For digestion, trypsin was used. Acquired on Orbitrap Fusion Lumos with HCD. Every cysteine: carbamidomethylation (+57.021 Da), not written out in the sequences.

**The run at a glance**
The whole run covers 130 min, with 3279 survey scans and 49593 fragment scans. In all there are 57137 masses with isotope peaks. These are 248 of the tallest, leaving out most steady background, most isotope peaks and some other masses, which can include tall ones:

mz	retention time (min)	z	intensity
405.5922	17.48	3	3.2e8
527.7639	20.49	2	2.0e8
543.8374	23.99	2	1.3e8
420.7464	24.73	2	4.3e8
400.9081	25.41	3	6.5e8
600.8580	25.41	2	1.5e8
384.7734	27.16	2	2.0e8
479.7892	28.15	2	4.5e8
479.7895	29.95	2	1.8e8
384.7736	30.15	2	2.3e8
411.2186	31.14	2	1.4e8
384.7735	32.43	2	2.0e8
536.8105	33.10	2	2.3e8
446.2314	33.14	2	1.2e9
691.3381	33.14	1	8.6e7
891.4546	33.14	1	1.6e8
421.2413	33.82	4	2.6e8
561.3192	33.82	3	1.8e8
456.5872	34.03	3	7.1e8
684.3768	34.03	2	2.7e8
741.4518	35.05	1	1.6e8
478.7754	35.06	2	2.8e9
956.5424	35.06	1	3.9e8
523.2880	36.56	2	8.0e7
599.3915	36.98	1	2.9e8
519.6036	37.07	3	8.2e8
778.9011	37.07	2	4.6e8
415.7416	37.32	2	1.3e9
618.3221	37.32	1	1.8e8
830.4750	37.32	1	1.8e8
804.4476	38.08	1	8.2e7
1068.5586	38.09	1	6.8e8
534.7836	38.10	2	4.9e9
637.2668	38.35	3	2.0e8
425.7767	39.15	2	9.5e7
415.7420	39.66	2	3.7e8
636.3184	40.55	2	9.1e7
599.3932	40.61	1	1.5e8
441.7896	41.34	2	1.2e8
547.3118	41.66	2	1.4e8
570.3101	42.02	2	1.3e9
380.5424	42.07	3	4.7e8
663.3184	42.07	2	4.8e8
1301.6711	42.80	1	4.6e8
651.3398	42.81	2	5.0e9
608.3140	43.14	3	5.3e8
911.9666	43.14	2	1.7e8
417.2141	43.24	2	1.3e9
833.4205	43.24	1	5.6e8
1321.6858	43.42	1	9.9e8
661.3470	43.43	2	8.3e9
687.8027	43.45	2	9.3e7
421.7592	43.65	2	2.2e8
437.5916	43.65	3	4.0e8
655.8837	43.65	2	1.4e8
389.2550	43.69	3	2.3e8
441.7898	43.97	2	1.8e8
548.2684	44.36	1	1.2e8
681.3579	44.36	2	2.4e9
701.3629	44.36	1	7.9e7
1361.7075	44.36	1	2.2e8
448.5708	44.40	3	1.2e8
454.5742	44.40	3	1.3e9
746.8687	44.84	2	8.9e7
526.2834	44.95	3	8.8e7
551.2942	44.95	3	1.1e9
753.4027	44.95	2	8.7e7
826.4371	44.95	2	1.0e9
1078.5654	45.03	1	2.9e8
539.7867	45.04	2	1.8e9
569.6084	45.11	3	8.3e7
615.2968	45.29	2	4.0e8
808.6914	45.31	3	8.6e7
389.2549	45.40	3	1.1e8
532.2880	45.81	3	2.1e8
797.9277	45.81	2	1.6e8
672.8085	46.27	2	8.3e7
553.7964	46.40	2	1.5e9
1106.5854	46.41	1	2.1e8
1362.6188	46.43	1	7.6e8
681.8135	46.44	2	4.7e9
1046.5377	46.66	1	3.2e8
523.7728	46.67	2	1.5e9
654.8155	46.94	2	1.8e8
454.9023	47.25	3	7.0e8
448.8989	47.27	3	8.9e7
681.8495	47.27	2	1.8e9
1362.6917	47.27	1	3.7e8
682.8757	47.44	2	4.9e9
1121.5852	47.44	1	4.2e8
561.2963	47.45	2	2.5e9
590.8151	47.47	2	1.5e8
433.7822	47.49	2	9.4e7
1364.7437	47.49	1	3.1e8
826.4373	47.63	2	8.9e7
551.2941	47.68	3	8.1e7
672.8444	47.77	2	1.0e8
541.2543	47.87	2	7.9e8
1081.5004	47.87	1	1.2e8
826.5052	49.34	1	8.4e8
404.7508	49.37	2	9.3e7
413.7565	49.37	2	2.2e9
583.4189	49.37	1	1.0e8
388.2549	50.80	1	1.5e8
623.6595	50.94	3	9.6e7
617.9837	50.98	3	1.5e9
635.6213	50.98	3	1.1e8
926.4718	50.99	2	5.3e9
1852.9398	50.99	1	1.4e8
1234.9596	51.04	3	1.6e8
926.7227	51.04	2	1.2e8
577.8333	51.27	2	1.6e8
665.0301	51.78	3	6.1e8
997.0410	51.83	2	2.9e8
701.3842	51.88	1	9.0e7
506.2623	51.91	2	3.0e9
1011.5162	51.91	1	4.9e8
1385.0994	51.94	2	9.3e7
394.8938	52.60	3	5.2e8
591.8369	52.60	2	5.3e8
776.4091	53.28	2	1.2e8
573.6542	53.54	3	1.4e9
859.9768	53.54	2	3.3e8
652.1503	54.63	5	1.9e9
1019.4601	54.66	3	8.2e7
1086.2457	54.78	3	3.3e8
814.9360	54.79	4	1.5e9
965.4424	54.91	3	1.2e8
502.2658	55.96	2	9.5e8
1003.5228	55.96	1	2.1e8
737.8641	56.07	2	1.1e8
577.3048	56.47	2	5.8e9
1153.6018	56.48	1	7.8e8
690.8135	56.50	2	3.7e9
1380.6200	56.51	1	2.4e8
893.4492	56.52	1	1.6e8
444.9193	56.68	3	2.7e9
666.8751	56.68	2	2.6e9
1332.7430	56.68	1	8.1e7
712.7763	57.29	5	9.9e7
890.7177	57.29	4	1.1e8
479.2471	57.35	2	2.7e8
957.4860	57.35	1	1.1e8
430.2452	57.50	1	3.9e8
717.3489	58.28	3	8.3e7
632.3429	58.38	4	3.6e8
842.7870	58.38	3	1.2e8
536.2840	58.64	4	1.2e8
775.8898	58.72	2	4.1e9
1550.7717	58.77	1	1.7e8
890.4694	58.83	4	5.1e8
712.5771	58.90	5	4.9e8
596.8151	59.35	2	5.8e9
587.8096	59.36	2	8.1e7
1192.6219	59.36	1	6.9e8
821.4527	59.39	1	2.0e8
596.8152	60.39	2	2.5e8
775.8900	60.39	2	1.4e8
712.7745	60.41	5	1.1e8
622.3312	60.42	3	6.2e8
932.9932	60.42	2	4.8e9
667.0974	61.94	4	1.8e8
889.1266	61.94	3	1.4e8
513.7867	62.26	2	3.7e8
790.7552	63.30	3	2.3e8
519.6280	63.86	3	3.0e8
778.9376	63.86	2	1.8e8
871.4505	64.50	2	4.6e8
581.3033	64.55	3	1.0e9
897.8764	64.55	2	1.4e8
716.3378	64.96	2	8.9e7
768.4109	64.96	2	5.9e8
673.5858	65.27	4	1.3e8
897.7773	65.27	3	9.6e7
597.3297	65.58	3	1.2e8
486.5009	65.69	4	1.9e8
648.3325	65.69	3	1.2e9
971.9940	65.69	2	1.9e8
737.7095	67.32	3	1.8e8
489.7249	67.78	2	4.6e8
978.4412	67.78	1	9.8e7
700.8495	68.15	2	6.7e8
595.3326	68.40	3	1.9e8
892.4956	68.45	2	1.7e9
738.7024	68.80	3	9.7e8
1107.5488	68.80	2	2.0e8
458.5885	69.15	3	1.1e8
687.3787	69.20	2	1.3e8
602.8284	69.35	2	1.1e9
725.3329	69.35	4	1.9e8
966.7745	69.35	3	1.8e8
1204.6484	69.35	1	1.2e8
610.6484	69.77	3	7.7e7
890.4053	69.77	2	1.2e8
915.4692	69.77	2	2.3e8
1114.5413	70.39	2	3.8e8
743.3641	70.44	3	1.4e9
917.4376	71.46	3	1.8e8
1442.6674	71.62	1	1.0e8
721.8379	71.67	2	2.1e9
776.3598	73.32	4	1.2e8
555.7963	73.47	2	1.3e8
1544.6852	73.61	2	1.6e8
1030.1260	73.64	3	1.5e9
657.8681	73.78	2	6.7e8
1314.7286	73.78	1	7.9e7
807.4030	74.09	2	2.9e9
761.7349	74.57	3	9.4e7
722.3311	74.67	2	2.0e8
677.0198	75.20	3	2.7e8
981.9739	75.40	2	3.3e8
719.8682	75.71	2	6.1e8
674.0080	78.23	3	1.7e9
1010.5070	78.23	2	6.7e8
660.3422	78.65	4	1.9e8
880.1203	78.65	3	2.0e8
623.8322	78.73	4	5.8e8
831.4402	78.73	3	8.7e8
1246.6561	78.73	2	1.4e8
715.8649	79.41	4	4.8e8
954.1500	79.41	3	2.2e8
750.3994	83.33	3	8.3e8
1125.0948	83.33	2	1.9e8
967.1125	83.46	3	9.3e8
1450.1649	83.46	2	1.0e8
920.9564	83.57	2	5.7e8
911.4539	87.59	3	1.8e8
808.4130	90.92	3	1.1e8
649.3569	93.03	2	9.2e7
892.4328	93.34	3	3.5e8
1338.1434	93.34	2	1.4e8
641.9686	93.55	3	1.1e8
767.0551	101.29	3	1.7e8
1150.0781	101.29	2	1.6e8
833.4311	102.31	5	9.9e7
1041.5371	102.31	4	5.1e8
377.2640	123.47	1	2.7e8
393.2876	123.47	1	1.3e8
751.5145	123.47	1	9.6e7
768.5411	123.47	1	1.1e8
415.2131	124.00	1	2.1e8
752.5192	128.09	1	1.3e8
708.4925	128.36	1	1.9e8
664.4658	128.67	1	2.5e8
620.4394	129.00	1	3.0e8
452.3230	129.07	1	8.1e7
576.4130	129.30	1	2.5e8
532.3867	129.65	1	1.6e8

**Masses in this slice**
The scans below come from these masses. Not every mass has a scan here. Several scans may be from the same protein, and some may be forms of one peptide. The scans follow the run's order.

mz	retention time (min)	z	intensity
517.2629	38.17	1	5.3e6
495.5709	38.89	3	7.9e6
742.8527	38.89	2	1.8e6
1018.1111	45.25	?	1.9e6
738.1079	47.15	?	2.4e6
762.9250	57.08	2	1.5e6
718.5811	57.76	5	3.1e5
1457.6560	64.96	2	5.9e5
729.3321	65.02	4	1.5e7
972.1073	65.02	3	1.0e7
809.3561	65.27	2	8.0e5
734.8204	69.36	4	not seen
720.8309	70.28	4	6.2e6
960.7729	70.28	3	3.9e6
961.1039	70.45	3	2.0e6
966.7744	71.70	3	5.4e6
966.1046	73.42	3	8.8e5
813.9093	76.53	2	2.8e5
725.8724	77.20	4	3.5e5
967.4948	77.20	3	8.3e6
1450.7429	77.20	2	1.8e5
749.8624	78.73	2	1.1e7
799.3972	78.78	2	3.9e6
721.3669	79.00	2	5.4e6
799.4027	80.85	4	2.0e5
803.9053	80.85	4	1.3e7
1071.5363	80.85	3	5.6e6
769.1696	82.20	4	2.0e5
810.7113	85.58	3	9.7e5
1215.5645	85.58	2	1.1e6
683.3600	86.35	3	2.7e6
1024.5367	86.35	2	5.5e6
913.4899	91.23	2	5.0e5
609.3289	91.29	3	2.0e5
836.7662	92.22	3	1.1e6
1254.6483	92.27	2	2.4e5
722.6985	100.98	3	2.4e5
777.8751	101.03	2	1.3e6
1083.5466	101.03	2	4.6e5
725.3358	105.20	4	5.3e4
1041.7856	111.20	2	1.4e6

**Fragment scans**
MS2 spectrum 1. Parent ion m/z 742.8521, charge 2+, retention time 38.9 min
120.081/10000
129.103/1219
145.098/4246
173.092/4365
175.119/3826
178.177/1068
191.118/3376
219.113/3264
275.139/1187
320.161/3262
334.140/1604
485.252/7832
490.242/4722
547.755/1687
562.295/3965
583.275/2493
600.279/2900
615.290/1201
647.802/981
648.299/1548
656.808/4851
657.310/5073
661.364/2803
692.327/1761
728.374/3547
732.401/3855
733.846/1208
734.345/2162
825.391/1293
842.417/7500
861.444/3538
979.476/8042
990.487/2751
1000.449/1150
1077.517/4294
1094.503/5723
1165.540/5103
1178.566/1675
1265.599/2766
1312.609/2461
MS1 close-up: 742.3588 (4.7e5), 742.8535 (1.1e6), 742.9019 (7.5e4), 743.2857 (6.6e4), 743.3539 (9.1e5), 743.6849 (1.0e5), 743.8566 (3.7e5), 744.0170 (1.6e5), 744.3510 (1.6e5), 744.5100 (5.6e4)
Peak assignments: 175.119 y1+; 485.252 y3+; 600.279 y4+; 728.374 y5+; 842.417 y6+; 979.476 y7+; 490.242 y7++; 1094.503 y8+; 547.755 y8++; 1165.540 y9+; 583.275 y9++; 1312.609 y10+; 656.808 y10++; 692.327 y11++; 173.092 b2+; 320.161 b3+; 1000.449 b9+; 825.391 y6-NH3+; 647.802 y10-H2O++; 648.299 y10-NH3++; 145.098 a2+; 733.846 p-H2O++; 734.345 p-NH3++; 191.118 int. AF-CO; 219.113 int. AF; 334.140 int. FAD; 120.081 immonium F; 657.310 y10++ 13C
Top hit: TAFADHNKDYFR
Confidence: firm, 99%
Could also be: none in contention

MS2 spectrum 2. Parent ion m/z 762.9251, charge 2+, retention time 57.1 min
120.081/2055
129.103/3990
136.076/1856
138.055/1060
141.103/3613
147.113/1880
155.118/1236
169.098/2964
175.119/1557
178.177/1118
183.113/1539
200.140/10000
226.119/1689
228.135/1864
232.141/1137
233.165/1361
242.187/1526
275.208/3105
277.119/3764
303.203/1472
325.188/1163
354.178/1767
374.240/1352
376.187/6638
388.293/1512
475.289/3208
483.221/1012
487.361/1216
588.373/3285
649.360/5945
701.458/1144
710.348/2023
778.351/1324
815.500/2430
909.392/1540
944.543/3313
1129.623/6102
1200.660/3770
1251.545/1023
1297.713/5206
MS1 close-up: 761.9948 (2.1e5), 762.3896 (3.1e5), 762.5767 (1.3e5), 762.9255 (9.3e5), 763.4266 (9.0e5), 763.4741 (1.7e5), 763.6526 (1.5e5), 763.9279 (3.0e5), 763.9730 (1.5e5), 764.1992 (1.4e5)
Peak assignments: 147.113 y1+; 303.203 y3+; 374.240 y4+; 475.289 y5+; 588.373 y6+; 701.458 y7+; 815.500 y8+; 944.543 y9+; 1129.623 y11+; 1200.660 y12+; 1297.713 y13+; 649.360 y13++; 228.135 b2+; 325.188 b3+; 710.348 b7+; 129.103 y1-H2O+; 200.140 a2+; 141.103 int. PA-CO; 169.098 int. PA; 226.119 int. PAG; 354.178 int. PAGQ; 483.221 int. PAGQE
Top hit: NLPAGQENIITAGVK
Confidence: firm, 99%
Could also be: none in contention

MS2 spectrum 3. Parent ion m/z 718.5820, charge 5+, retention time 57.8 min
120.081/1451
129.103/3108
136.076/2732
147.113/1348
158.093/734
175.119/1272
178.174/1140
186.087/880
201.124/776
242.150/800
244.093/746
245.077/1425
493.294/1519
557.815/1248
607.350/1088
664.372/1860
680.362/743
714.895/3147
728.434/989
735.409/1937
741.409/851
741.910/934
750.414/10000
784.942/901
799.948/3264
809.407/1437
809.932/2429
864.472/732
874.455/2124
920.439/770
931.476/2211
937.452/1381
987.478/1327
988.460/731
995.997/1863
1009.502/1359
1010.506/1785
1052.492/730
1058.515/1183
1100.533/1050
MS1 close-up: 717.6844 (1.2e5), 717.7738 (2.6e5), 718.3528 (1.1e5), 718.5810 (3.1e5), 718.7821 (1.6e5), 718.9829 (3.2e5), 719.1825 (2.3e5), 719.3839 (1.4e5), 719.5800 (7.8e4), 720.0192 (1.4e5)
Peak assignments: 175.119 y1+; 728.434 y6+; 493.294 y8++; 557.815 y9++; 607.350 y10++; 664.372 y11++; 735.409 y13++; 784.942 y14++; 1010.506 b20++; 158.093 y1-NH3+; 242.150 int. VAA
Top hit: AALQGLKPAVTHSGSLDEN[Deamidated]EVAANVETRPELITR as its M+1 isotope
Confidence: tentative, 40%
Could also be: AALQ[Deamidated]GLKPAVTHSGSLDENEVAANVETRPELITR as its M+1 isotope [speculative, 15%]

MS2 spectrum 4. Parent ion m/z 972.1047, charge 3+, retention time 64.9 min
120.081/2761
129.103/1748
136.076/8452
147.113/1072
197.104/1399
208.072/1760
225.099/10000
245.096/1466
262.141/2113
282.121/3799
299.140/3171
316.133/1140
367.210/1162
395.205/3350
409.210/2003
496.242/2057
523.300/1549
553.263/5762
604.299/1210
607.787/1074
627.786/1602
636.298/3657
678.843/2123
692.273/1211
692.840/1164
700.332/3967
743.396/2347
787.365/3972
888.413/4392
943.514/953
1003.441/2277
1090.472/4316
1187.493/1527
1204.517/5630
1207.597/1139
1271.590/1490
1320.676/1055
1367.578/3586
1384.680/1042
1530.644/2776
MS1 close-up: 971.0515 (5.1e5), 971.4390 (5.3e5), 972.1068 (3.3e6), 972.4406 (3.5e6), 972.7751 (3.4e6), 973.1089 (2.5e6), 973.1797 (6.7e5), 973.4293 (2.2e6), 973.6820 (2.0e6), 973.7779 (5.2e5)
Peak assignments: 147.113 y1+; 262.141 y2+; 409.210 y3+; 496.242 y4+; 553.263 y5+; 700.332 y6+; 787.365 y7+; 888.413 y8+; 1003.441 y9+; 1090.472 y10+; 1204.517 y11+; 1367.578 y12+; 1530.644 y13+; 225.099 b2+; 282.121 b3+; 395.205 b4+; 523.300 b5+; 607.787 b11++; 1271.590 b12+; 636.298 b12++; 1384.680 b13+; 692.840 b13++; 129.103 y1-H2O+; 1187.493 y11-NH3+; 1207.597 b12-CH4SO+; 627.786 b12-NH3++; 1320.676 b13-CH4SO+; 197.104 a2+; 367.210 a4+; 245.096 int. PM[Oxidation]; 316.133 int. PM[Oxidation]A; 692.273 int. PM[Oxidation]AFND; 120.081 immonium F; 136.076 immonium Y
Top hit: SHGLKPM[Oxidation]AFNDGIYYNSDTSFGSFDK
Confidence: firm, 99%
Could also be: none in contention

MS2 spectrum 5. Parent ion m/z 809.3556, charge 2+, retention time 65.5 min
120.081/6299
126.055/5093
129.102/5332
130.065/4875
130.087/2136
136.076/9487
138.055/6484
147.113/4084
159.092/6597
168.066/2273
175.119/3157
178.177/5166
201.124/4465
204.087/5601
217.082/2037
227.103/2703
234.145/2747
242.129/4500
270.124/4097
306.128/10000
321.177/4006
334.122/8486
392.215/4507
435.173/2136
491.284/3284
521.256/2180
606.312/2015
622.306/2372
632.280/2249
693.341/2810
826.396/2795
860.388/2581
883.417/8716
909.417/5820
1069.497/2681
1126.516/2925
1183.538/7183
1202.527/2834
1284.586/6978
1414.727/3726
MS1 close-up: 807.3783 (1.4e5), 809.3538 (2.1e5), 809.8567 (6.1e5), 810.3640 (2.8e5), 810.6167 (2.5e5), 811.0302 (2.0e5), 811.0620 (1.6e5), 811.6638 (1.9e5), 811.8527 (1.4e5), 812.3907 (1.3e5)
Peak assignments: 147.113 y1+; 234.145 y2+; 321.177 y3+; 392.215 y4+; 491.284 y5+; 606.312 y6+; 826.396 y8+; 883.417 y9+; 1069.497 y10+; 1126.516 y11+; 1183.538 y12+; 1284.586 y13+; 334.122 b2+; 435.173 b3+; 129.102 y1-H2O+; 130.087 y1-NH3+; 270.124 b2-CH4SO+; 306.128 a2+; 136.076 immonium Y; 159.092 immonium W
Top hit: M[Oxidation]WTGGWGGYDVASSK
Confidence: fair, 70%
Could also be: MW[Oxidation]TGGWGGYDVASSK [speculative, 30%]

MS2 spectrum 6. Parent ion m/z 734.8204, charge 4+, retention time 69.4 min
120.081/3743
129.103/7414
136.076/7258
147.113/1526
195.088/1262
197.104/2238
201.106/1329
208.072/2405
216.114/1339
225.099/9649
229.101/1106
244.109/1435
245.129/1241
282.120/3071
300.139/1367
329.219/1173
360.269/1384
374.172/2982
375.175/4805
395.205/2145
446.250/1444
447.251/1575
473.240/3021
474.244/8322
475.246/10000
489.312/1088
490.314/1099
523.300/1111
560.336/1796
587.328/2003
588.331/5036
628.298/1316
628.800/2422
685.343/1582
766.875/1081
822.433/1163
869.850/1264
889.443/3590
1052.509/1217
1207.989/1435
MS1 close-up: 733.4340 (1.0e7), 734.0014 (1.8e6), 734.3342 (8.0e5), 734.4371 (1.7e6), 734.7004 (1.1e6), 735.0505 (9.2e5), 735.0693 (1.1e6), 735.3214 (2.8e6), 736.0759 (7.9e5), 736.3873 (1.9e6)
Peak assignments: 147.113 y1+; 869.850 y15++; 225.099 b2+; 282.120 b3+; 395.205 b4+; 523.300 b5+; 822.433 b8+; 628.298 b12++; 129.103 y1-H2O+; 197.104 a2+; 300.139 int. PMA; 120.081 immonium F; 136.076 immonium Y
Top hit: SHGLKPMAFNDGIYYNSDTSFGSFDK plus a calcium ion in place of two protons (+37.947 Da), site not determined
Confidence: tentative, 40%
Could also be: none in contention

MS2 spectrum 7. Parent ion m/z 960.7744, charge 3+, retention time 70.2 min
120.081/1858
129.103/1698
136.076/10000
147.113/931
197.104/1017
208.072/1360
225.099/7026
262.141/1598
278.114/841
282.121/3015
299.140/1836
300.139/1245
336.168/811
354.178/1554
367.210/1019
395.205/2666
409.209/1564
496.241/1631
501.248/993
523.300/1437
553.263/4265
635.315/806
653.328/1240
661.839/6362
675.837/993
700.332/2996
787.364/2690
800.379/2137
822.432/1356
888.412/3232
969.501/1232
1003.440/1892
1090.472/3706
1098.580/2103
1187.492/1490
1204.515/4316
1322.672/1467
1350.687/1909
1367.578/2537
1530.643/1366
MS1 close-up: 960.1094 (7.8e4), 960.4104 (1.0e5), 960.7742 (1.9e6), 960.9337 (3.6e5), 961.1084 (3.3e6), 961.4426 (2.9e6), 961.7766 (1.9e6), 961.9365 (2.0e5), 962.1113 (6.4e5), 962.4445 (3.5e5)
Compared with scan 4, this peptide measures about 33.99 Da lighter. Recurring here: that scan's y6+, y7+, y8+, y9+, y10+, y11+, y12+ and y13+. Moved by the same mass, divided by the ion's charge: that scan's b13++ to 675.837.
Peak assignments: 147.113 y1+; 262.141 y2+; 409.209 y3+; 496.241 y4+; 553.263 y5+; 700.332 y6+; 787.364 y7+; 888.412 y8+; 1003.440 y9+; 1090.472 y10+; 1204.515 y11+; 1367.578 y12+; 1530.643 y13+; 225.099 b2+; 282.121 b3+; 395.205 b4+; 523.300 b5+; 822.432 b8+; 969.501 b9+; 675.837 b13++; 129.103 y1-H2O+; 1187.492 y11-NH3+; 197.104 a2+; 367.210 a4+; 278.114 int. YN; 300.139 int. PMA; 120.081 immonium F; 136.076 immonium Y
Top hit: SHGLKPMAFND[Dehydrated]GIYYNSDTSFGSFDK
Confidence: good, 85%
Could also be: none in contention

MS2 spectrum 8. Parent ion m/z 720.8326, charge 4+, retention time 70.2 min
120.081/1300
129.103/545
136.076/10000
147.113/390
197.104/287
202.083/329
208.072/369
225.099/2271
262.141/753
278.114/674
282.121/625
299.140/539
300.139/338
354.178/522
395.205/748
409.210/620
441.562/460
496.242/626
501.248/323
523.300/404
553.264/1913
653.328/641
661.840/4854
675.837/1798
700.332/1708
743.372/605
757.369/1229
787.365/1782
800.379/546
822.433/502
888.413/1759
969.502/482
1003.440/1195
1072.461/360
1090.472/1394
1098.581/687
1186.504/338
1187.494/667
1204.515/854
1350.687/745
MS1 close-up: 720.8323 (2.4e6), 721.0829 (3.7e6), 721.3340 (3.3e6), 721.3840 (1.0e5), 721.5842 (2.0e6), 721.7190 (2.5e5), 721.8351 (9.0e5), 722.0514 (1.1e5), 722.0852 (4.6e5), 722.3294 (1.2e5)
The same neutral mass as scan 7, at another charge and at about the same time. The peaks in common include that scan's y4+, y5+, y6+, y7+, y8+, y9+, y10+ and y11+.
Peak assignments: 147.113 y1+; 262.141 y2+; 409.210 y3+; 496.242 y4+; 553.264 y5+; 700.332 y6+; 787.365 y7+; 888.413 y8+; 1003.440 y9+; 1090.472 y10+; 1204.515 y11+; 225.099 b2+; 282.121 b3+; 395.205 b4+; 523.300 b5+; 822.433 b8+; 969.502 b9+; 675.837 b13++; 757.369 b14++; 129.103 y1-H2O+; 1072.461 y10-H2O+; 1186.504 y11-H2O+; 1187.494 y11-NH3+; 197.104 a2+; 202.083 int. NS; 278.114 int. YN; 300.139 int. PMA; 120.081 immonium F; 136.076 immonium Y
Top hit: SHGLKPMAFND[Dehydrated]GIYYNSDTSFGSFDK
Confidence: good, 85%
Could also be: none in contention

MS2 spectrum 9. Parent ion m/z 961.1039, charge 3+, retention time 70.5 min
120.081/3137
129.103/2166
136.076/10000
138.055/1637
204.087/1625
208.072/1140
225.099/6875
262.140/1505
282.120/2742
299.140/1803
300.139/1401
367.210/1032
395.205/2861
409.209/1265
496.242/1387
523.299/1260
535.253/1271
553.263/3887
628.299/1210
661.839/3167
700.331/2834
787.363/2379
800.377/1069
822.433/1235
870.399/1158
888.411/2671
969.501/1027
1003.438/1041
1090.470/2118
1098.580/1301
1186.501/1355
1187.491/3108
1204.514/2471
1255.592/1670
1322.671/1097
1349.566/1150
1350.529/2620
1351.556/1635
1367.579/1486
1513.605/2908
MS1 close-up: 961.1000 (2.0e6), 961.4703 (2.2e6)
Peak assignments: no assignments
Top hit: unknown

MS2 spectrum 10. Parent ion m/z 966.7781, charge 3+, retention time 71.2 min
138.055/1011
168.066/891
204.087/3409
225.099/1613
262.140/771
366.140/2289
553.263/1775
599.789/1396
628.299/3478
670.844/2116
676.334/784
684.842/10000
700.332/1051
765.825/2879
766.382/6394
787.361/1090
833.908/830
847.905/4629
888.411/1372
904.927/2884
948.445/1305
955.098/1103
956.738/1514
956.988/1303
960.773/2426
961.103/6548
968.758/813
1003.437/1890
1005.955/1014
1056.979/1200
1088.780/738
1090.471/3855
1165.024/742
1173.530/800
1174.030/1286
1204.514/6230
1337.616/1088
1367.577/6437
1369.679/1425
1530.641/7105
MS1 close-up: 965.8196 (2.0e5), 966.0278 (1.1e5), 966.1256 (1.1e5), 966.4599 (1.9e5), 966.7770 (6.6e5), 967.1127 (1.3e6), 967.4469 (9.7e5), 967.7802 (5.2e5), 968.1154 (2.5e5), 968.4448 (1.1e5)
Compared with scan 4, the neutral mass is about 15.98 Da lighter. Recurring here: that scan's y6+, y7+, y8+, y9+, y10+, y11+, y12+ and y13+. Moved by the same mass, divided by the ion's charge: that scan's b11++ to 599.789, b12++ to 628.299, b13++ to 684.842.
Peak assignments: 262.140 y2+; 553.263 y5+; 700.332 y6+; 787.361 y7+; 888.411 y8+; 1003.437 y9+; 1090.471 y10+; 1204.514 y11+; 1367.577 y12+; 1530.641 y13+; 765.825 y13++; 1337.616 y24++; 225.099 b2+; 599.789 b11++; 628.299 b12++; 684.842 b13++; 847.905 b15++; 904.927 b16++; 948.445 b17++; 1005.955 b18++; 1173.530 b21++; 676.334 b13-NH3++; 1165.024 b21-NH3++; 960.773 p-H2O+++; 961.103 p-NH3+++; 1174.030 b21++ 13C
Top hit: SHGLKPMAFNDGIYYNSDTSFGSFDK
Confidence: firm, 99%
Could also be: none in contention

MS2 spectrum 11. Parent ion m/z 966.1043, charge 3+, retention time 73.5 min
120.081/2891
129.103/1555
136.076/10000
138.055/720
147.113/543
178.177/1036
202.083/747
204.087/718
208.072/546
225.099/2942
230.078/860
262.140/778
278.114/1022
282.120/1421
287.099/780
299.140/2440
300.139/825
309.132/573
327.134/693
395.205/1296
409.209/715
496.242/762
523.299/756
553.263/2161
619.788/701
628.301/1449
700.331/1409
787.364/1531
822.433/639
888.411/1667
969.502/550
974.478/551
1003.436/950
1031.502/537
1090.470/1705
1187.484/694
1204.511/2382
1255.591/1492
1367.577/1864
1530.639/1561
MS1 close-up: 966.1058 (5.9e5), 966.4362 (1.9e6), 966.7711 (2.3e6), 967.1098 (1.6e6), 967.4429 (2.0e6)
Peak assignments: no assignments
Top hit: no reliable match

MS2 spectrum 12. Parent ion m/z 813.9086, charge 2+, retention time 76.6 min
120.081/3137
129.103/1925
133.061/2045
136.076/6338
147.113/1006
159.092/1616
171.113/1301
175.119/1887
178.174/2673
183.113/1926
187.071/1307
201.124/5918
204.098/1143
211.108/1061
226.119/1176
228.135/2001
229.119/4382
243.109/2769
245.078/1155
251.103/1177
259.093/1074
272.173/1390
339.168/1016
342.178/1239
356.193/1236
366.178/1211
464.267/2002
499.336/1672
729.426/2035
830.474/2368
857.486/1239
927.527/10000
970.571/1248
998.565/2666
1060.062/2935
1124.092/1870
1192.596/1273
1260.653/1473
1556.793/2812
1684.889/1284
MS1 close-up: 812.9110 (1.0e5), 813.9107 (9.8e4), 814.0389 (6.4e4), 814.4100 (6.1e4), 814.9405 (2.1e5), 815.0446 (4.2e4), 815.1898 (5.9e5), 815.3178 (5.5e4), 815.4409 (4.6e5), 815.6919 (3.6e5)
Peak assignments: 133.061 y1+; 204.098 y2+; 1260.653 b11+; 187.071 y2-NH3+; 998.565 b9-H2O+; 120.081 immonium F; 136.076 immonium Y
Top hit: KTEIFNIGLDEYAN
Confidence: tentative, 60%
Could also be: none in contention

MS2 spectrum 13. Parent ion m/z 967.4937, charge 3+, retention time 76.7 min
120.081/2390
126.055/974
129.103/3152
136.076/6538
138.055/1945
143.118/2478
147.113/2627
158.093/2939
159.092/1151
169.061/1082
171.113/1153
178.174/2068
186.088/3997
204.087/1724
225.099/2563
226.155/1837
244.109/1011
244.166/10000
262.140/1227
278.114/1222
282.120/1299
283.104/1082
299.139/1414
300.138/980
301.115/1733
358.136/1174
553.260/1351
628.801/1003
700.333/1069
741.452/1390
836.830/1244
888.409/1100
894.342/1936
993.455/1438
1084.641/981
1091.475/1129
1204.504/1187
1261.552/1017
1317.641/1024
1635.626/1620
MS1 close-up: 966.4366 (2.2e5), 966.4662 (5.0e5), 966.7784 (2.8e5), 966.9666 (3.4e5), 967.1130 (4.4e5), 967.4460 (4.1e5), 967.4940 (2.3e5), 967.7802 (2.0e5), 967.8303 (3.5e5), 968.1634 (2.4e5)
Peak assignments: 147.113 y1+; 244.166 y2+; 741.452 y7+; 1084.641 y10+; 186.088 b2+; 301.115 b3+; 358.136 b4+; 129.103 y1-H2O+; 226.155 y2-H2O+; 169.061 b2-NH3+; 283.104 b3-H2O+; 158.093 a2+; 143.118 int. GL-CO; 171.113 int. GL; 244.109 int. GW; 278.114 int. YN; 136.076 immonium Y; 159.092 immonium W
Top hit: NADGQGWYNLDQGLNGIKNTPITSVPK
Confidence: good, 90%
Could also be: none in contention
Another precursor seems to contribute: SHGLKPMAFNDGIYYNSDTSFGSFDK (3+), giving 225.099 b2+; 262.140 y2+; 282.120 b3+; 553.260 y5+; 700.333 y6+; 888.409 y8+

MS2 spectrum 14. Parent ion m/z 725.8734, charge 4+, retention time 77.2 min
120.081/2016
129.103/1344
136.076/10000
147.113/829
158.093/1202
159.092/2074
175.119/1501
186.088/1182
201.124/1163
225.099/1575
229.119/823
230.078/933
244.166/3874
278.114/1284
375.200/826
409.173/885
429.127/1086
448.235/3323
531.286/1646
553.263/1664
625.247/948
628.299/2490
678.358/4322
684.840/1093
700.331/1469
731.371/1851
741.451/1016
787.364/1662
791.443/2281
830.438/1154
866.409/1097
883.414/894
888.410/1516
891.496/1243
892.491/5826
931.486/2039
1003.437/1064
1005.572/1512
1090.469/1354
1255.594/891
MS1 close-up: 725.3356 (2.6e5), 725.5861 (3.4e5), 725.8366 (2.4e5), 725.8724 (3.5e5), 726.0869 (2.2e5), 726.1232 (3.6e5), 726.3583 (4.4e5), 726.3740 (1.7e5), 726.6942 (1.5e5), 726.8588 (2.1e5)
Same neutral mass as scan 13, in a different charge state. The peaks in common include that scan's b2+, y1+, y2+ and y7+.
Peak assignments: 147.113 y1+; 244.166 y2+; 741.451 y7+; 891.496 y17++; 186.088 b2+; 129.103 y1-H2O+; 158.093 a2+; 136.076 immonium Y; 159.092 immonium W
Top hit: NADGQGWYNLDQGLNGIKNTPITSVPK
Confidence: tentative, 60%
Could also be: none in contention
Another precursor seems to contribute: SHGLKPMAFNDGIYYNSDTSFGSFDK (4+), giving 225.099 b2+; 553.263 y5+; 700.331 y6+; 787.364 y7+; 888.410 y8+; 1003.437 y9+; 1090.469 y10+; 1255.594 b12+

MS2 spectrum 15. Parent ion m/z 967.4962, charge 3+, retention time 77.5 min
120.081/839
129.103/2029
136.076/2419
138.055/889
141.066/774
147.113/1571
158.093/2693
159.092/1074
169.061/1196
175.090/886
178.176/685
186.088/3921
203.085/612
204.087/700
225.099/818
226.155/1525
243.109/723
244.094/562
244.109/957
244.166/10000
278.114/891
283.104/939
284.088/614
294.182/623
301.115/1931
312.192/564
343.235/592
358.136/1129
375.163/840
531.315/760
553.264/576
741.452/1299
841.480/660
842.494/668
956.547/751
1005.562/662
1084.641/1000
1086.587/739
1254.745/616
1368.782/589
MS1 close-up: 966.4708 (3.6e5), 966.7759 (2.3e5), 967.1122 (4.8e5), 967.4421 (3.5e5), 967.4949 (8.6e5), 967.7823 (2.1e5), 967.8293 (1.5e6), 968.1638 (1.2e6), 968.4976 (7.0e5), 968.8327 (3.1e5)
Same precursor as scan 13. Recurring here: that scan's b2+, b3+, b4+, y1+, y2+, y7+ and y10+.
Peak assignments: 147.113 y1+; 244.166 y2+; 343.235 y3+; 531.315 y5+; 741.452 y7+; 842.494 y8+; 956.547 y9+; 1084.641 y10+; 1254.745 y12+; 1368.782 y13+; 1086.587 y20++; 186.088 b2+; 301.115 b3+; 358.136 b4+; 129.103 y1-H2O+; 226.155 y2-H2O+; 169.061 b2-NH3+; 283.104 b3-H2O+; 284.088 b3-NH3+; 158.093 a2+; 243.109 int. GQG; 244.094 int. DQ; 244.109 int. GW; 278.114 int. YN; 294.182 int. TPI-H2O; 312.192 int. TPI; 136.076 immonium Y; 159.092 immonium W
Top hit: NADGQGWYNLDQGLNGIKNTPITSVPK
Confidence: firm, 99%
Could also be: none in contention

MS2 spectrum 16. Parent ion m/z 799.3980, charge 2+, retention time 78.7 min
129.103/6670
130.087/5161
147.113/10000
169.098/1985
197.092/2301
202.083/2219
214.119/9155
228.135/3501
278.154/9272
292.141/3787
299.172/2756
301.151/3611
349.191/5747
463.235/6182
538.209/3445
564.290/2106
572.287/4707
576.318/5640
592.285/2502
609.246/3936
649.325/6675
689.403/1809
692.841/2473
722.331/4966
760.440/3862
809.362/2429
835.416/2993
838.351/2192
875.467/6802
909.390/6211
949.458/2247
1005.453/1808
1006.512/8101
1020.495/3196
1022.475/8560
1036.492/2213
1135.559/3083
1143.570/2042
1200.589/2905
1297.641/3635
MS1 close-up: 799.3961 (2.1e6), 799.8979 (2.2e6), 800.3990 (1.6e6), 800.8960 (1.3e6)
Peak assignments: 147.113 y1+; 278.154 y2+; 349.191 y3+; 463.235 y4+; 576.318 y5+; 689.403 y6+; 760.440 y7+; 875.467 y8+; 1006.512 y9+; 1143.570 y10+; 572.287 y10++; 1200.589 y11+; 1297.641 y12+; 649.325 y12++; 692.841 y13++; 214.119 b2+; 301.151 b3+; 592.285 b6+; 838.351 b8+; 909.390 b9+; 1022.475 b10+; 1135.559 b11+; 129.103 y1-H2O+; 130.087 y1-NH3+; 197.092 b2-NH3+; 1005.453 b10-NH3+; 564.290 a6+; 202.083 int. NS; 228.135 int. LN; 292.141 int. PGH; 299.172 int. LNA; 538.209 int. PGHMD; 609.246 int. PGHMDA
Top hit: VNSPGHMDAILNAMK
Confidence: firm, 99%
Could also be: none in contention

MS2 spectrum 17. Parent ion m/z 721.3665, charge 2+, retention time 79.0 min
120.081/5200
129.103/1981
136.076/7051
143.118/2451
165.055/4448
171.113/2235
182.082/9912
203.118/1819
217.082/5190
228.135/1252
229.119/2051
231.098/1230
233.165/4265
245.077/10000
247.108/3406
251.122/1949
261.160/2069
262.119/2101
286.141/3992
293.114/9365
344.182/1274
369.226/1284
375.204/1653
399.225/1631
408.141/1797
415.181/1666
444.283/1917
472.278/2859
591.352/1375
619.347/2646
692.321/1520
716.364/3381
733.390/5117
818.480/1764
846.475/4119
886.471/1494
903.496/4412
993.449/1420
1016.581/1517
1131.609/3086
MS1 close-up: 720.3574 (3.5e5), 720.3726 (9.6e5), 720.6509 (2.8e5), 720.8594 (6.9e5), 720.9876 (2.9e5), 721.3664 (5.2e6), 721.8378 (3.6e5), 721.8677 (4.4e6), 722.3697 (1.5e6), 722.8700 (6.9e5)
Peak assignments: 182.082 y1+; 472.278 b4+; 619.347 b5+; 733.390 b6+; 846.475 b7+; 903.496 b8+; 1016.581 b9+; 1131.609 b10+; 293.114 y2-H2O+; 408.141 y3-H2O+; 716.364 b6-NH3+; 886.471 b8-NH3+; 444.283 a4+; 591.352 a5+; 818.480 a7+; 143.118 int. IG-CO; 171.113 int. IG; 217.082 int. DE-CO; 228.135 int. NI; 229.119 int. LD; 231.098 int. TE; 233.165 int. IF-CO; 245.077 int. DE; 261.160 int. IF; 262.119 int. FN; 286.141 int. GLD; 344.182 int. TEI; 375.204 int. IFN; 399.225 int. IGLD; 415.181 int. GLDE; 120.081 immonium F; 136.076 immonium Y
Top hit: KTEIFNIGLDEY
Confidence: firm, 99%
Could also be: none in contention

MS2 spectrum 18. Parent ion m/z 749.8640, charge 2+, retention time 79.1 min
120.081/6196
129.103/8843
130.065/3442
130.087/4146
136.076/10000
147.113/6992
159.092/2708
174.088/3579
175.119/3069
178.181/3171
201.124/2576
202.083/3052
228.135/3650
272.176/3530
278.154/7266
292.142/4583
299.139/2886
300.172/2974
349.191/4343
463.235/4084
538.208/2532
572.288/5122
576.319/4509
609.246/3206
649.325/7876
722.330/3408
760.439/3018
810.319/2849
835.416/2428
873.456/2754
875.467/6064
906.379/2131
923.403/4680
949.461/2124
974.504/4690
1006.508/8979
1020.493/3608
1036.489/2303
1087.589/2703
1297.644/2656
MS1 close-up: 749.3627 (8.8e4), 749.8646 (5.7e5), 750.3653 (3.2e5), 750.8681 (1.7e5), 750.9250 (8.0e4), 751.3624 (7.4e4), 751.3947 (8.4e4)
Relative to scan 16, this peptide measures about 99.07 Da lighter. Recurring here: that scan's y4+, y5+, y7+, y8+, y9+, y10++, y12+ and y12++. Shifted by that mass: scan 16's b3+ to 202.083 (b2+ here), b9+ to 810.319 (b8+ here), b10+ to 923.403 (b9+ here), b11+ to 1036.489 (b10+ here).
Peak assignments: 147.113 y1+; 278.154 y2+; 349.191 y3+; 463.235 y4+; 576.319 y5+; 760.439 y7+; 875.467 y8+; 1006.508 y9+; 572.288 y10++; 1297.644 y12+; 649.325 y12++; 202.083 b2+; 299.139 b3+; 810.319 b8+; 923.403 b9+; 1036.489 b10+; 129.103 y1-H2O+; 130.087 y1-NH3+; 906.379 b9-NH3+; 174.088 a2+; 228.135 int. LN; 292.142 int. PGH; 538.208 int. PGHMD; 609.246 int. PGHMDA
Top hit: NSPGHMDAILNAMK
Confidence: firm, 99%
Could also be: none in contention

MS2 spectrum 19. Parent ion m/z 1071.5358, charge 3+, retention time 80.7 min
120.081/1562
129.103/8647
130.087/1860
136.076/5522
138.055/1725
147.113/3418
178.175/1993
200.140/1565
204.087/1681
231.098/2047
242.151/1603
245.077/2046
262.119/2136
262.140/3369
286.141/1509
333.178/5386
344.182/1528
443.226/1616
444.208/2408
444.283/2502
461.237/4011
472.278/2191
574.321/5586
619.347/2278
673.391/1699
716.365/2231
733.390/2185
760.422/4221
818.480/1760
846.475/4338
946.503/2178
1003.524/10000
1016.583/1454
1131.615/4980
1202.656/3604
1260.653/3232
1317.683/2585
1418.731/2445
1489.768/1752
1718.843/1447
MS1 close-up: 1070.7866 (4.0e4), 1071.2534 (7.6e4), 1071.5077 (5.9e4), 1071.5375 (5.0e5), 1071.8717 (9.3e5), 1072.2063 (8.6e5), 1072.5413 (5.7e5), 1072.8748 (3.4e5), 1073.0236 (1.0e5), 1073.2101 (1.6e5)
Against scan 17, the neutral mass is about 1770.87 Da heavier. Shared peaks include scan 17's b4+, b5+, b6+, b7+, b9+ and b10+.
Peak assignments: 147.113 y1+; 262.140 y2+; 333.178 y3+; 461.237 y4+; 574.321 y5+; 673.391 y6+; 760.422 y7+; 946.503 y8+; 1003.524 y9+; 1202.656 y11+; 1317.683 y12+; 1418.731 y13+; 1489.768 y14+; 1718.843 y16+; 472.278 b4+; 619.347 b5+; 733.390 b6+; 846.475 b7+; 1016.583 b9+; 1131.615 b10+; 1260.653 b11+; 129.103 y1-H2O+; 130.087 y1-NH3+; 443.226 y4-H2O+; 444.208 y4-NH3+; 716.365 b6-NH3+; 444.283 a4+; 818.480 a7+; 200.140 int. AK; 231.098 int. TE; 242.151 int. LQ; 245.077 int. DE; 262.119 int. FN; 286.141 int. GLD; 344.182 int. TEI; 120.081 immonium F; 136.076 immonium Y
Top hit: KTEIFNIGLDEYANDATDAKGWSVLQADK
Confidence: firm, 99%
Could also be: none in contention

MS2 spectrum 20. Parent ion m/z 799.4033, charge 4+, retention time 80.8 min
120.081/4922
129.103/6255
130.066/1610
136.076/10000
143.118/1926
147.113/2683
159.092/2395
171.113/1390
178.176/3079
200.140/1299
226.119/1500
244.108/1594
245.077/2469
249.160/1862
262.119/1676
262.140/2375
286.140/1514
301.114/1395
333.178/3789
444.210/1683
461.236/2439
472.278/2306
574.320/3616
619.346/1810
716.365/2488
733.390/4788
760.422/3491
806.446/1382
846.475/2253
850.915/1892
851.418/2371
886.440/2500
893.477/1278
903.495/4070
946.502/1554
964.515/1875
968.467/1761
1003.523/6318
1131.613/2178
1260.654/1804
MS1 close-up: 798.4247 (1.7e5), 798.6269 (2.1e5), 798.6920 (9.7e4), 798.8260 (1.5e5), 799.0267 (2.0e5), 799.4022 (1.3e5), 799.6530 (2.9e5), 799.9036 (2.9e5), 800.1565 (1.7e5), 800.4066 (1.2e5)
Peak assignments: 147.113 y1+; 262.140 y2+; 333.178 y3+; 461.236 y4+; 574.320 y5+; 760.422 y7+; 946.502 y8+; 1003.523 y9+; 850.915 y16++; 886.440 y17++; 472.278 b4+; 619.346 b5+; 733.390 b6+; 846.475 b7+; 903.495 b8+; 1131.613 b10+; 1260.654 b11+; 129.103 y1-H2O+; 444.210 y4-NH3+; 716.365 b6-NH3+; 143.118 int. IG-CO; 171.113 int. IG; 200.140 int. AK; 244.108 int. GW; 245.077 int. DE; 262.119 int. FN; 286.140 int. GLD; 120.081 immonium F; 136.076 immonium Y; 159.092 immonium W; 851.418 y16++ 13C
Top hit: KTEIFNIGLDEYAND[Dehydrated]ATDAKGWSVLQADK
Confidence: tentative, 40%
Could also be: KTEIFNIGLDEYANDATD[Dehydrated]AKGWSVLQADK [tentative, 40%]; KTEIFNIGLDEYANDAT[Dehydrated]DAKGWSVLQADK [speculative, 15%]

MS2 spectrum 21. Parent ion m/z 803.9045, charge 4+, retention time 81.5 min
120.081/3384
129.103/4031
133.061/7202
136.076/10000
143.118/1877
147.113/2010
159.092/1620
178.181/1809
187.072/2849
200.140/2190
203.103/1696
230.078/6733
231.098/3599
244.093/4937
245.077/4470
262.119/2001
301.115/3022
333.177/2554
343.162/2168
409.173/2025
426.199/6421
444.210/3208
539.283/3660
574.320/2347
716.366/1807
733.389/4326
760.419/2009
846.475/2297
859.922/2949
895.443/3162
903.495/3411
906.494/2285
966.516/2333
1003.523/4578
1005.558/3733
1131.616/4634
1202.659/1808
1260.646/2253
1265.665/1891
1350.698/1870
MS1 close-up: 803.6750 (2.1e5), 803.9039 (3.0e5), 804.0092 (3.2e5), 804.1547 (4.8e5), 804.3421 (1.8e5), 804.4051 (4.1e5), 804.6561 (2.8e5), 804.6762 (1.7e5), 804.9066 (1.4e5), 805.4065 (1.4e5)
The same neutral mass as scan 19, at another charge. Recurring here: scan 19's b10+, b11+, y1+, y3+, y5+, y7+, y9+ and y11+.
Peak assignments: 147.113 y1+; 333.177 y3+; 574.320 y5+; 760.419 y7+; 1003.523 y9+; 1202.659 y11+; 859.922 y16++; 895.443 y17++; 733.389 b6+; 846.475 b7+; 903.495 b8+; 1131.616 b10+; 1260.646 b11+; 129.103 y1-H2O+; 444.210 y4-NH3+; 716.366 b6-NH3+; 187.072 int. DA; 200.140 int. AK; 203.103 int. TE-CO; 230.078 int. ND; 231.098 int. TE; 245.077 int. DE; 262.119 int. FN; 301.115 int. AND; 120.081 immonium F; 136.076 immonium Y; 159.092 immonium W
Top hit: KTEIFNIGLDEYANDATDAKGWSVLQADK
Confidence: good, 90%
Could also be: none in contention

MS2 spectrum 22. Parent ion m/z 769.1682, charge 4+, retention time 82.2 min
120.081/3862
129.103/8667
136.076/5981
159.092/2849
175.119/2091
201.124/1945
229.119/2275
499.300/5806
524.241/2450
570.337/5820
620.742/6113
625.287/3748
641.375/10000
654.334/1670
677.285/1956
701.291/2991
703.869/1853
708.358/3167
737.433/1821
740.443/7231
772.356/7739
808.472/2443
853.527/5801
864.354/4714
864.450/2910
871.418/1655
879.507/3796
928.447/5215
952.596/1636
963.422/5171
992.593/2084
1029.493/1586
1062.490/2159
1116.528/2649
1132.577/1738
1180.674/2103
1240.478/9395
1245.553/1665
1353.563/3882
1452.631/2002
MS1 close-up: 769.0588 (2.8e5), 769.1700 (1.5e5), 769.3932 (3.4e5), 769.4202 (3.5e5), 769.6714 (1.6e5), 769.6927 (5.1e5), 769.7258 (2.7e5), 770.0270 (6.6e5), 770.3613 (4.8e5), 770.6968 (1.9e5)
Peak assignments: 175.119 y1+; 737.433 y6+; 808.472 y7+; 879.507 y8+; 992.593 y9+; 1180.674 y11+; 654.334 b13++; 703.869 b14++; 136.076 immonium Y
Top hit: KLPETGTHDSAGLVVAGLM[Oxidation]STLAAYGLTKR
Confidence: good, 90%
Could also be: none in contention
Another precursor seems to contribute: TGSETHSDFYDIVLVAAPLNR (3+), giving 499.300 y4+; 570.337 y5+; 641.375 y6+; 740.443 y7+; 853.527 y8+; 952.596 y9+; 1240.478 b11+; 1353.563 b12+; 1452.631 b13+

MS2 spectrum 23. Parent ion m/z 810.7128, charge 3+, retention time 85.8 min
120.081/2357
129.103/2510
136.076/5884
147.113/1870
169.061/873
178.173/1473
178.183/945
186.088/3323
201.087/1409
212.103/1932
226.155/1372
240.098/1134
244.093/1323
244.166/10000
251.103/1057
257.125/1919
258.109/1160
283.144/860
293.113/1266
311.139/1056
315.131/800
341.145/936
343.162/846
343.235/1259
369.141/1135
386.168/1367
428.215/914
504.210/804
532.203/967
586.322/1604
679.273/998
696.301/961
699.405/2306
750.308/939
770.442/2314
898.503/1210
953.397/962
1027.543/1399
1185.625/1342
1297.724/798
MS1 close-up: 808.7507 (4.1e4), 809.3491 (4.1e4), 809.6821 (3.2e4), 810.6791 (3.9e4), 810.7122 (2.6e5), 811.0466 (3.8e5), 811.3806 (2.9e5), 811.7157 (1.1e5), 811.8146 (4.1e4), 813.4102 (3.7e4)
Peak assignments: 147.113 y1+; 244.166 y2+; 343.235 y3+; 586.322 y5+; 699.405 y6+; 770.442 y7+; 898.503 y8+; 1027.543 y9+; 186.088 b2+; 257.125 b3+; 386.168 b4+; 696.301 b6+; 953.397 b9+; 129.103 y1-H2O+; 226.155 y2-H2O+; 169.061 b2-NH3+; 240.098 b3-NH3+; 369.141 b4-NH3+; 532.203 b5-NH3+; 679.273 b6-NH3+; 750.308 b7-NH3+; 201.087 int. AE; 244.093 int. NE; 258.109 int. EQ; 283.144 int. YF-CO; 293.113 int. EY; 311.139 int. YF; 315.131 int. NAE; 343.162 int. NEV; 428.215 int. ALNE; 120.081 immonium F; 136.076 immonium Y
Top hit: ANAEYFAADYESAEQALNEVPK
Confidence: firm, 99%
Could also be: none in contention

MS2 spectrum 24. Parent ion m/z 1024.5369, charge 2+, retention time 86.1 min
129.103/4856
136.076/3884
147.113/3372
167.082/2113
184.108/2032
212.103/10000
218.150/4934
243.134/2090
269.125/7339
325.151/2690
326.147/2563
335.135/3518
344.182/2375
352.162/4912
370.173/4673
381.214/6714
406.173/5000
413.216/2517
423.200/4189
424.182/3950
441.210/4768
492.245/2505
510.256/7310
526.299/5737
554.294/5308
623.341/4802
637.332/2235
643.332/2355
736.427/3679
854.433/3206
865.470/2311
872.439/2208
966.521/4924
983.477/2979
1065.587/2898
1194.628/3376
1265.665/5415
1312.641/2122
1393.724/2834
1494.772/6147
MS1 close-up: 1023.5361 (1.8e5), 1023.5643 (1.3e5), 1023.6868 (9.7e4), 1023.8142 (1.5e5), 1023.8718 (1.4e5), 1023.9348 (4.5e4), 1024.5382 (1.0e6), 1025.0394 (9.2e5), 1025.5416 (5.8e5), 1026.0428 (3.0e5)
Peak assignments: 147.113 y1+; 218.150 y2+; 381.214 y3+; 510.256 y4+; 623.341 y5+; 736.427 y6+; 865.470 y7+; 966.521 y8+; 1065.587 y9+; 1194.628 y10+; 1265.665 y11+; 1393.724 y12+; 1494.772 y13+; 212.103 b2+; 269.125 b3+; 370.173 b4+; 441.210 b5+; 554.294 b6+; 854.433 b9+; 983.477 b10+; 1312.641 b13+; 129.103 y1-H2O+; 492.245 y4-H2O+; 352.162 b4-H2O+; 423.200 b5-H2O+; 424.182 b5-NH3+; 637.332 b7-H2O+; 184.108 a2+; 413.216 a5+; 526.299 a6+; 243.134 int. EL; 344.182 int. TEL; 136.076 immonium Y
Top hit: PNGTALTQAEVTELIEYAK
Confidence: firm, 99%
Could also be: none in contention

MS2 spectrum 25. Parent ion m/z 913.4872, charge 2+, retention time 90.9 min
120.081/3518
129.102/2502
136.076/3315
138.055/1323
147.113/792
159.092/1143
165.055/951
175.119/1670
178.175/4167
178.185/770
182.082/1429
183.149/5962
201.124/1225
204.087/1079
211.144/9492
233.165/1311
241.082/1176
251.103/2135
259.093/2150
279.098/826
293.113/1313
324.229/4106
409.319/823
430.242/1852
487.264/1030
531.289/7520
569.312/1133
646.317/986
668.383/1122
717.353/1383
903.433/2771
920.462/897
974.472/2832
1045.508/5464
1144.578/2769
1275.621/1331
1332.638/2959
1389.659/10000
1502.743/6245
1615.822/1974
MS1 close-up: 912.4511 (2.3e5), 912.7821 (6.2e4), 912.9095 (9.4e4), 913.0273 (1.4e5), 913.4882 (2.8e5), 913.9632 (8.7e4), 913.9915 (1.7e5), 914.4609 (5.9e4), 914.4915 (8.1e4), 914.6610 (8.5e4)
Peak assignments: 175.119 y1+; 430.242 y4+; 531.289 y5+; 646.317 y6+; 717.353 y7+; 903.433 y8+; 974.472 y9+; 1045.508 y10+; 1144.578 y11+; 1275.621 y12+; 1332.638 y13+; 1389.659 y14+; 1502.743 y15+; 1615.822 y16+; 211.144 b2+; 324.229 b3+; 183.149 a2+; 569.312 int. PIIGGM; 159.092 immonium W
Top hit: IPIIGGMVAAWADTPSAR
Confidence: firm, 99%
Could also be: none in contention

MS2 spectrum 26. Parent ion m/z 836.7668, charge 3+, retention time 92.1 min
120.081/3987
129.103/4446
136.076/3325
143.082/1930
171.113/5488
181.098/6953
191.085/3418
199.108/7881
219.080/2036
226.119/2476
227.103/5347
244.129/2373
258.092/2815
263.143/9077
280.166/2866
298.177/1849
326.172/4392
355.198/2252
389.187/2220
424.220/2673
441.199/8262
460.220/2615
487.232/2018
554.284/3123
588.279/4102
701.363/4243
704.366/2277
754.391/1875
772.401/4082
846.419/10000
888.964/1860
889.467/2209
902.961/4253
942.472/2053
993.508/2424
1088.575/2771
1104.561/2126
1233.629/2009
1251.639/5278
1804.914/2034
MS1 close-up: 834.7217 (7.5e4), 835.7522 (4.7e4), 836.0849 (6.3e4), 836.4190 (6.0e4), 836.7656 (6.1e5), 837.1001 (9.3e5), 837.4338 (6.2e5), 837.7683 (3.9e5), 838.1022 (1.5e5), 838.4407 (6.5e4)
Peak assignments: 263.143 y2+; 704.366 y7+; 199.108 b2+; 460.220 b4+; 588.279 b5+; 701.363 b6+; 772.401 b7+; 1088.575 b10+; 1251.639 b11+; 846.419 b15++; 1804.914 b16+; 902.961 b16++; 389.187 y4-H2O+; 181.098 b2-H2O+; 754.391 b7-H2O+; 942.472 b9-H2O+; 1233.629 b11-H2O+; 993.508 b18-NH3++; 171.113 a2+; 191.085 int. SM-CO; 219.080 int. SM; 226.119 int. VGS-H2O; 227.103 int. PE; 244.129 int. VGS; 280.166 int. PTV-H2O; 298.177 int. PTV; 326.172 int. PEV; 355.198 int. PTVG; 441.199 int. PEVD; 487.232 int. PFNQ; 554.284 int. PEVDL; 120.081 immonium F; 136.076 immonium Y
Top hit: TPFNQLASTKYPEVDLPTVGSML
Confidence: good, 90%
Could also be: none in contention

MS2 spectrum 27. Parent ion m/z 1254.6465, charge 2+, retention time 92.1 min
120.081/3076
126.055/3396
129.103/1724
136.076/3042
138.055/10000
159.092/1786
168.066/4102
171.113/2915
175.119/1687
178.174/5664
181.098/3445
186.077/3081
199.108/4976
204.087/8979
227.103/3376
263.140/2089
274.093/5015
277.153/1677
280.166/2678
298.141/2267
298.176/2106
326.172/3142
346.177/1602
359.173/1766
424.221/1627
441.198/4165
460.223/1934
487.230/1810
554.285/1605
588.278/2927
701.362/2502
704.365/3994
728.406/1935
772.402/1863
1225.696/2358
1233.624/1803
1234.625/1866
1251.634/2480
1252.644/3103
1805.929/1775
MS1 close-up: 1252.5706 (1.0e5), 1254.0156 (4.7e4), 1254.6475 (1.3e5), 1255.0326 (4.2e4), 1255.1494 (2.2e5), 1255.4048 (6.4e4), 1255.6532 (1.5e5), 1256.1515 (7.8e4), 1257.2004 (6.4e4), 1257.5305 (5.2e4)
The same neutral mass as scan 26, in a different charge state and at about the same time. The peaks in common include that scan's b2+, b4+, b5+, b6+, b7+, b11+, y2+ and y7+.
Peak assignments: 263.140 y2+; 704.365 y7+; 199.108 b2+; 346.177 b3+; 460.223 b4+; 588.278 b5+; 701.362 b6+; 772.402 b7+; 1251.634 b11+; 181.098 b2-H2O+; 1233.624 b11-H2O+; 171.113 a2+; 280.166 int. PTV-H2O; 298.176 int. PTV; 326.172 int. PEV; 359.173 int. PFN; 441.198 int. PEVD; 487.230 int. PFNQ; 554.285 int. PEVDL; 120.081 immonium F; 136.076 immonium Y; 1234.625 b11-H2O+ 13C; 1252.644 b11+ 13C
Top hit: TPFNQLASTKYPEVDLPTVGSML
Confidence: good, 90%
Could also be: none in contention

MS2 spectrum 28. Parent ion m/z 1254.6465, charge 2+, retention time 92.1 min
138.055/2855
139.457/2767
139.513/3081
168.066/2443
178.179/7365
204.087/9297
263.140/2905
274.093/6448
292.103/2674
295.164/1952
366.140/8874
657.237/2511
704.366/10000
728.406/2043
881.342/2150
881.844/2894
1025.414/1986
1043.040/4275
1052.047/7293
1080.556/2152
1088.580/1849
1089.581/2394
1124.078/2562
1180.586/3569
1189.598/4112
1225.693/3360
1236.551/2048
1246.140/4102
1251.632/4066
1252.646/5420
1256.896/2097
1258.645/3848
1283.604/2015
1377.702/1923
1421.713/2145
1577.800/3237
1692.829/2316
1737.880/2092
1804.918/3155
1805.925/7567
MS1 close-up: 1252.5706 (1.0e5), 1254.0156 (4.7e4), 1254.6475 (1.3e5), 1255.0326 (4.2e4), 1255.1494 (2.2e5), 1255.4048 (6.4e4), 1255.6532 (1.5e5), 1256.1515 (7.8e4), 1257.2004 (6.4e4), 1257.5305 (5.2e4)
Same precursor as scan 27 and at about the same time. Recurring here: scan 27's b11+, y2+ and y7+.
Peak assignments: 263.140 y2+; 704.366 y7+; 1088.580 b10+; 1251.632 b11+; 1804.918 b16+; 1043.040 b19-NH3++; 1180.586 b22-NH3++; 1246.140 p-NH3++; 1089.581 b10+ 13C; 1252.646 b11+ 13C
Top hit: TPFNQLASTKYPEVDLPTVGSML
Confidence: tentative, 60%
Could also be: none in contention

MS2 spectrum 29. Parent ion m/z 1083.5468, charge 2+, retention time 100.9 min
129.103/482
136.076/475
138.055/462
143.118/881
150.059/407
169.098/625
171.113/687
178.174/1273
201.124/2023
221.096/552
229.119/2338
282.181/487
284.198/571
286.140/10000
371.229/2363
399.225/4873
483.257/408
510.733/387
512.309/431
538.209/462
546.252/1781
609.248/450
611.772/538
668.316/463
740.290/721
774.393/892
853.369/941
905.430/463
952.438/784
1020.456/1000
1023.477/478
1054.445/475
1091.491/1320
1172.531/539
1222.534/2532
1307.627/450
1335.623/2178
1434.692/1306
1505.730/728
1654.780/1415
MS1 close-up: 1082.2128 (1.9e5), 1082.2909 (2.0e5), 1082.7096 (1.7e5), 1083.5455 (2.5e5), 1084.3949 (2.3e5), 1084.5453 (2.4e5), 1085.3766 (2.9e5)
Peak assignments: 150.059 y1+; 221.096 y2+; 1172.531 y11+; 1654.780 y16+; 229.119 b2+; 286.140 b3+; 399.225 b4+; 512.309 b5+; 201.124 a2+; 371.229 a4+; 143.118 int. IG-CO; 169.098 int. PA; 171.113 int. IG; 282.181 int. IPA; 284.198 int. IGL; 483.257 int. PAINS; 538.209 int. PGHMD; 609.248 int. PGHMDA
Top hit: DIGLIPAINSPGHMDAMLVAM
Confidence: good, 90%
Could also be: none in contention

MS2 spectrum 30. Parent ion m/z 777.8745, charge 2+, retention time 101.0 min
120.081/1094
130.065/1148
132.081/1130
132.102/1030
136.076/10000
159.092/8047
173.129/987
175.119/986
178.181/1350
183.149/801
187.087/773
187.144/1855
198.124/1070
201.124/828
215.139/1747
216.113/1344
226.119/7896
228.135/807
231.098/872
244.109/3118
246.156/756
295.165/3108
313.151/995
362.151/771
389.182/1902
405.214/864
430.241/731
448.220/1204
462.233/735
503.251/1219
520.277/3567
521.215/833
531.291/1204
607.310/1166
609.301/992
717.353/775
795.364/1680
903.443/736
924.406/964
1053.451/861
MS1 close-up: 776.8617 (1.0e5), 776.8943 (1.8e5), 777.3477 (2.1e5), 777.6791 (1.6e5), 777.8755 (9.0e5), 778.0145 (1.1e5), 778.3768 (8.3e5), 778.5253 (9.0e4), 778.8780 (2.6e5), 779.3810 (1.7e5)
Peak assignments: 132.102 y1+; 295.165 y2+; 520.277 y4+; 607.310 y5+; 244.109 b2+; 405.214 y3-H2O+; 503.251 y4-NH3+; 216.113 a2+; 198.124 int. PQ-CO; 226.119 int. PQ; 228.135 int. NL; 313.151 int. SPQ; 389.182 int. PQY; 448.220 int. GYNL; 462.233 int. YNLA; 521.215 int. WGYN; 136.076 immonium Y; 159.092 immonium W
Top hit: GWWGYNLASPQYL
Confidence: good, 85%
Could also be: none in contention

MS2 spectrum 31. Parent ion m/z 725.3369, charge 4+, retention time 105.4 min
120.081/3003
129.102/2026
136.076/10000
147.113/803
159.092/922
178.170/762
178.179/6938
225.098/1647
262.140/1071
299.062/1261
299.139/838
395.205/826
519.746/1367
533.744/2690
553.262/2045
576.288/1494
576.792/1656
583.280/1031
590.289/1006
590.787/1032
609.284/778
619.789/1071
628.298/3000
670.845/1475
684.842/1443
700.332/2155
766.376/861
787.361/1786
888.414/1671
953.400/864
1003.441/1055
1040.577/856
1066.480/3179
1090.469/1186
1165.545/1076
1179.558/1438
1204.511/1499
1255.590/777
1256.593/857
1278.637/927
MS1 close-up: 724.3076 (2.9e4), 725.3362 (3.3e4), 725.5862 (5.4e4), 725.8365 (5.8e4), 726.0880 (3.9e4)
Same neutral mass as scan 10, at another charge, but 34 min later. Shared peaks include that scan's y2+, y5+, y6+, y7+, y8+, y9+, y10+ and y11+.
Peak assignments: 147.113 y1+; 262.140 y2+; 553.262 y5+; 700.332 y6+; 787.361 y7+; 888.414 y8+; 1003.441 y9+; 1090.469 y10+; 1204.511 y11+; 225.098 b2+; 395.205 b4+; 1255.590 b12+; 628.298 b12++; 684.842 b13++; 766.376 b14++; 129.102 y1-H2O+; 590.787 b11-H2O++; 619.789 b12-NH3++; 120.081 immonium F; 136.076 immonium Y; 1256.593 b12+ 13C
Top hit: SHGLKPMAFNDGIYYNSDTSFGSFDK
Confidence: firm, 99%
Could also be: none in contention

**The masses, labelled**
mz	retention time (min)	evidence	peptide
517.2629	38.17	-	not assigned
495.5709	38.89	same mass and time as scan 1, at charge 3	TAFADHNKDYFR
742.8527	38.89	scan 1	TAFADHNKDYFR
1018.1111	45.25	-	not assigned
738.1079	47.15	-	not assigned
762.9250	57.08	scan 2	NLPAGQENIITAGVK
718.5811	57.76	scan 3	AALQGLKPAVTHSGSLDEN[Deamidated]EVAANVETRPELITR as its M+1 isotope (only a guess)
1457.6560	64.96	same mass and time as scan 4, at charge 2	SHGLKPM[Oxidation]AFNDGIYYNSDTSFGSFDK
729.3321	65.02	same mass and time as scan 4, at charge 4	SHGLKPM[Oxidation]AFNDGIYYNSDTSFGSFDK
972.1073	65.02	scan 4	SHGLKPM[Oxidation]AFNDGIYYNSDTSFGSFDK
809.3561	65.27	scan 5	M[Oxidation]WTGGWGGYDVASSK (site uncertain)
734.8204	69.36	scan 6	SHGLKPMAFNDGIYYNSDTSFGSFDK, carrying a calcium ion in place of two protons (+37.947 Da) at an undetermined site (only a guess)
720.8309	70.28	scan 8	SHGLKPMAFND[Dehydrated]GIYYNSDTSFGSFDK
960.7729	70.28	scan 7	SHGLKPMAFND[Dehydrated]GIYYNSDTSFGSFDK
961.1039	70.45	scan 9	not assigned
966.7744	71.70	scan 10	SHGLKPMAFNDGIYYNSDTSFGSFDK
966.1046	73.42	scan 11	not assigned
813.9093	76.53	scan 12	KTEIFNIGLDEYAN (uncertain)
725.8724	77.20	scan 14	NADGQGWYNLDQGLNGIKNTPITSVPK (uncertain)
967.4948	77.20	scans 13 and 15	NADGQGWYNLDQGLNGIKNTPITSVPK
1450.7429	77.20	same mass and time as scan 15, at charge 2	NADGQGWYNLDQGLNGIKNTPITSVPK
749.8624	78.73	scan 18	NSPGHMDAILNAMK
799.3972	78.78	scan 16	VNSPGHMDAILNAMK
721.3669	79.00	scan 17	KTEIFNIGLDEY
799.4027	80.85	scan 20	KTEIFNIGLDEYAND[Dehydrated]ATDAKGWSVLQADK (site uncertain)
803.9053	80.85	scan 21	KTEIFNIGLDEYANDATDAKGWSVLQADK
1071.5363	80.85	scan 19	KTEIFNIGLDEYANDATDAKGWSVLQADK
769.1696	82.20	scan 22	KLPETGTHDSAGLVVAGLM[Oxidation]STLAAYGLTKR
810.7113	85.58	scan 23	ANAEYFAADYESAEQALNEVPK
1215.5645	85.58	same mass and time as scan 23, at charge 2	ANAEYFAADYESAEQALNEVPK
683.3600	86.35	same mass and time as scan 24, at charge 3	PNGTALTQAEVTELIEYAK
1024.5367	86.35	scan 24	PNGTALTQAEVTELIEYAK
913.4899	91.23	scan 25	IPIIGGMVAAWADTPSAR
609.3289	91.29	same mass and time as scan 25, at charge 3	IPIIGGMVAAWADTPSAR
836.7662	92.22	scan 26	TPFNQLASTKYPEVDLPTVGSML
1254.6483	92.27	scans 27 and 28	TPFNQLASTKYPEVDLPTVGSML
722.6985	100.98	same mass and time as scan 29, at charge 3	DIGLIPAINSPGHMDAMLVAM
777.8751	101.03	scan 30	GWWGYNLASPQYL
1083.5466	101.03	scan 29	DIGLIPAINSPGHMDAMLVAM
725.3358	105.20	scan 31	SHGLKPMAFNDGIYYNSDTSFGSFDK
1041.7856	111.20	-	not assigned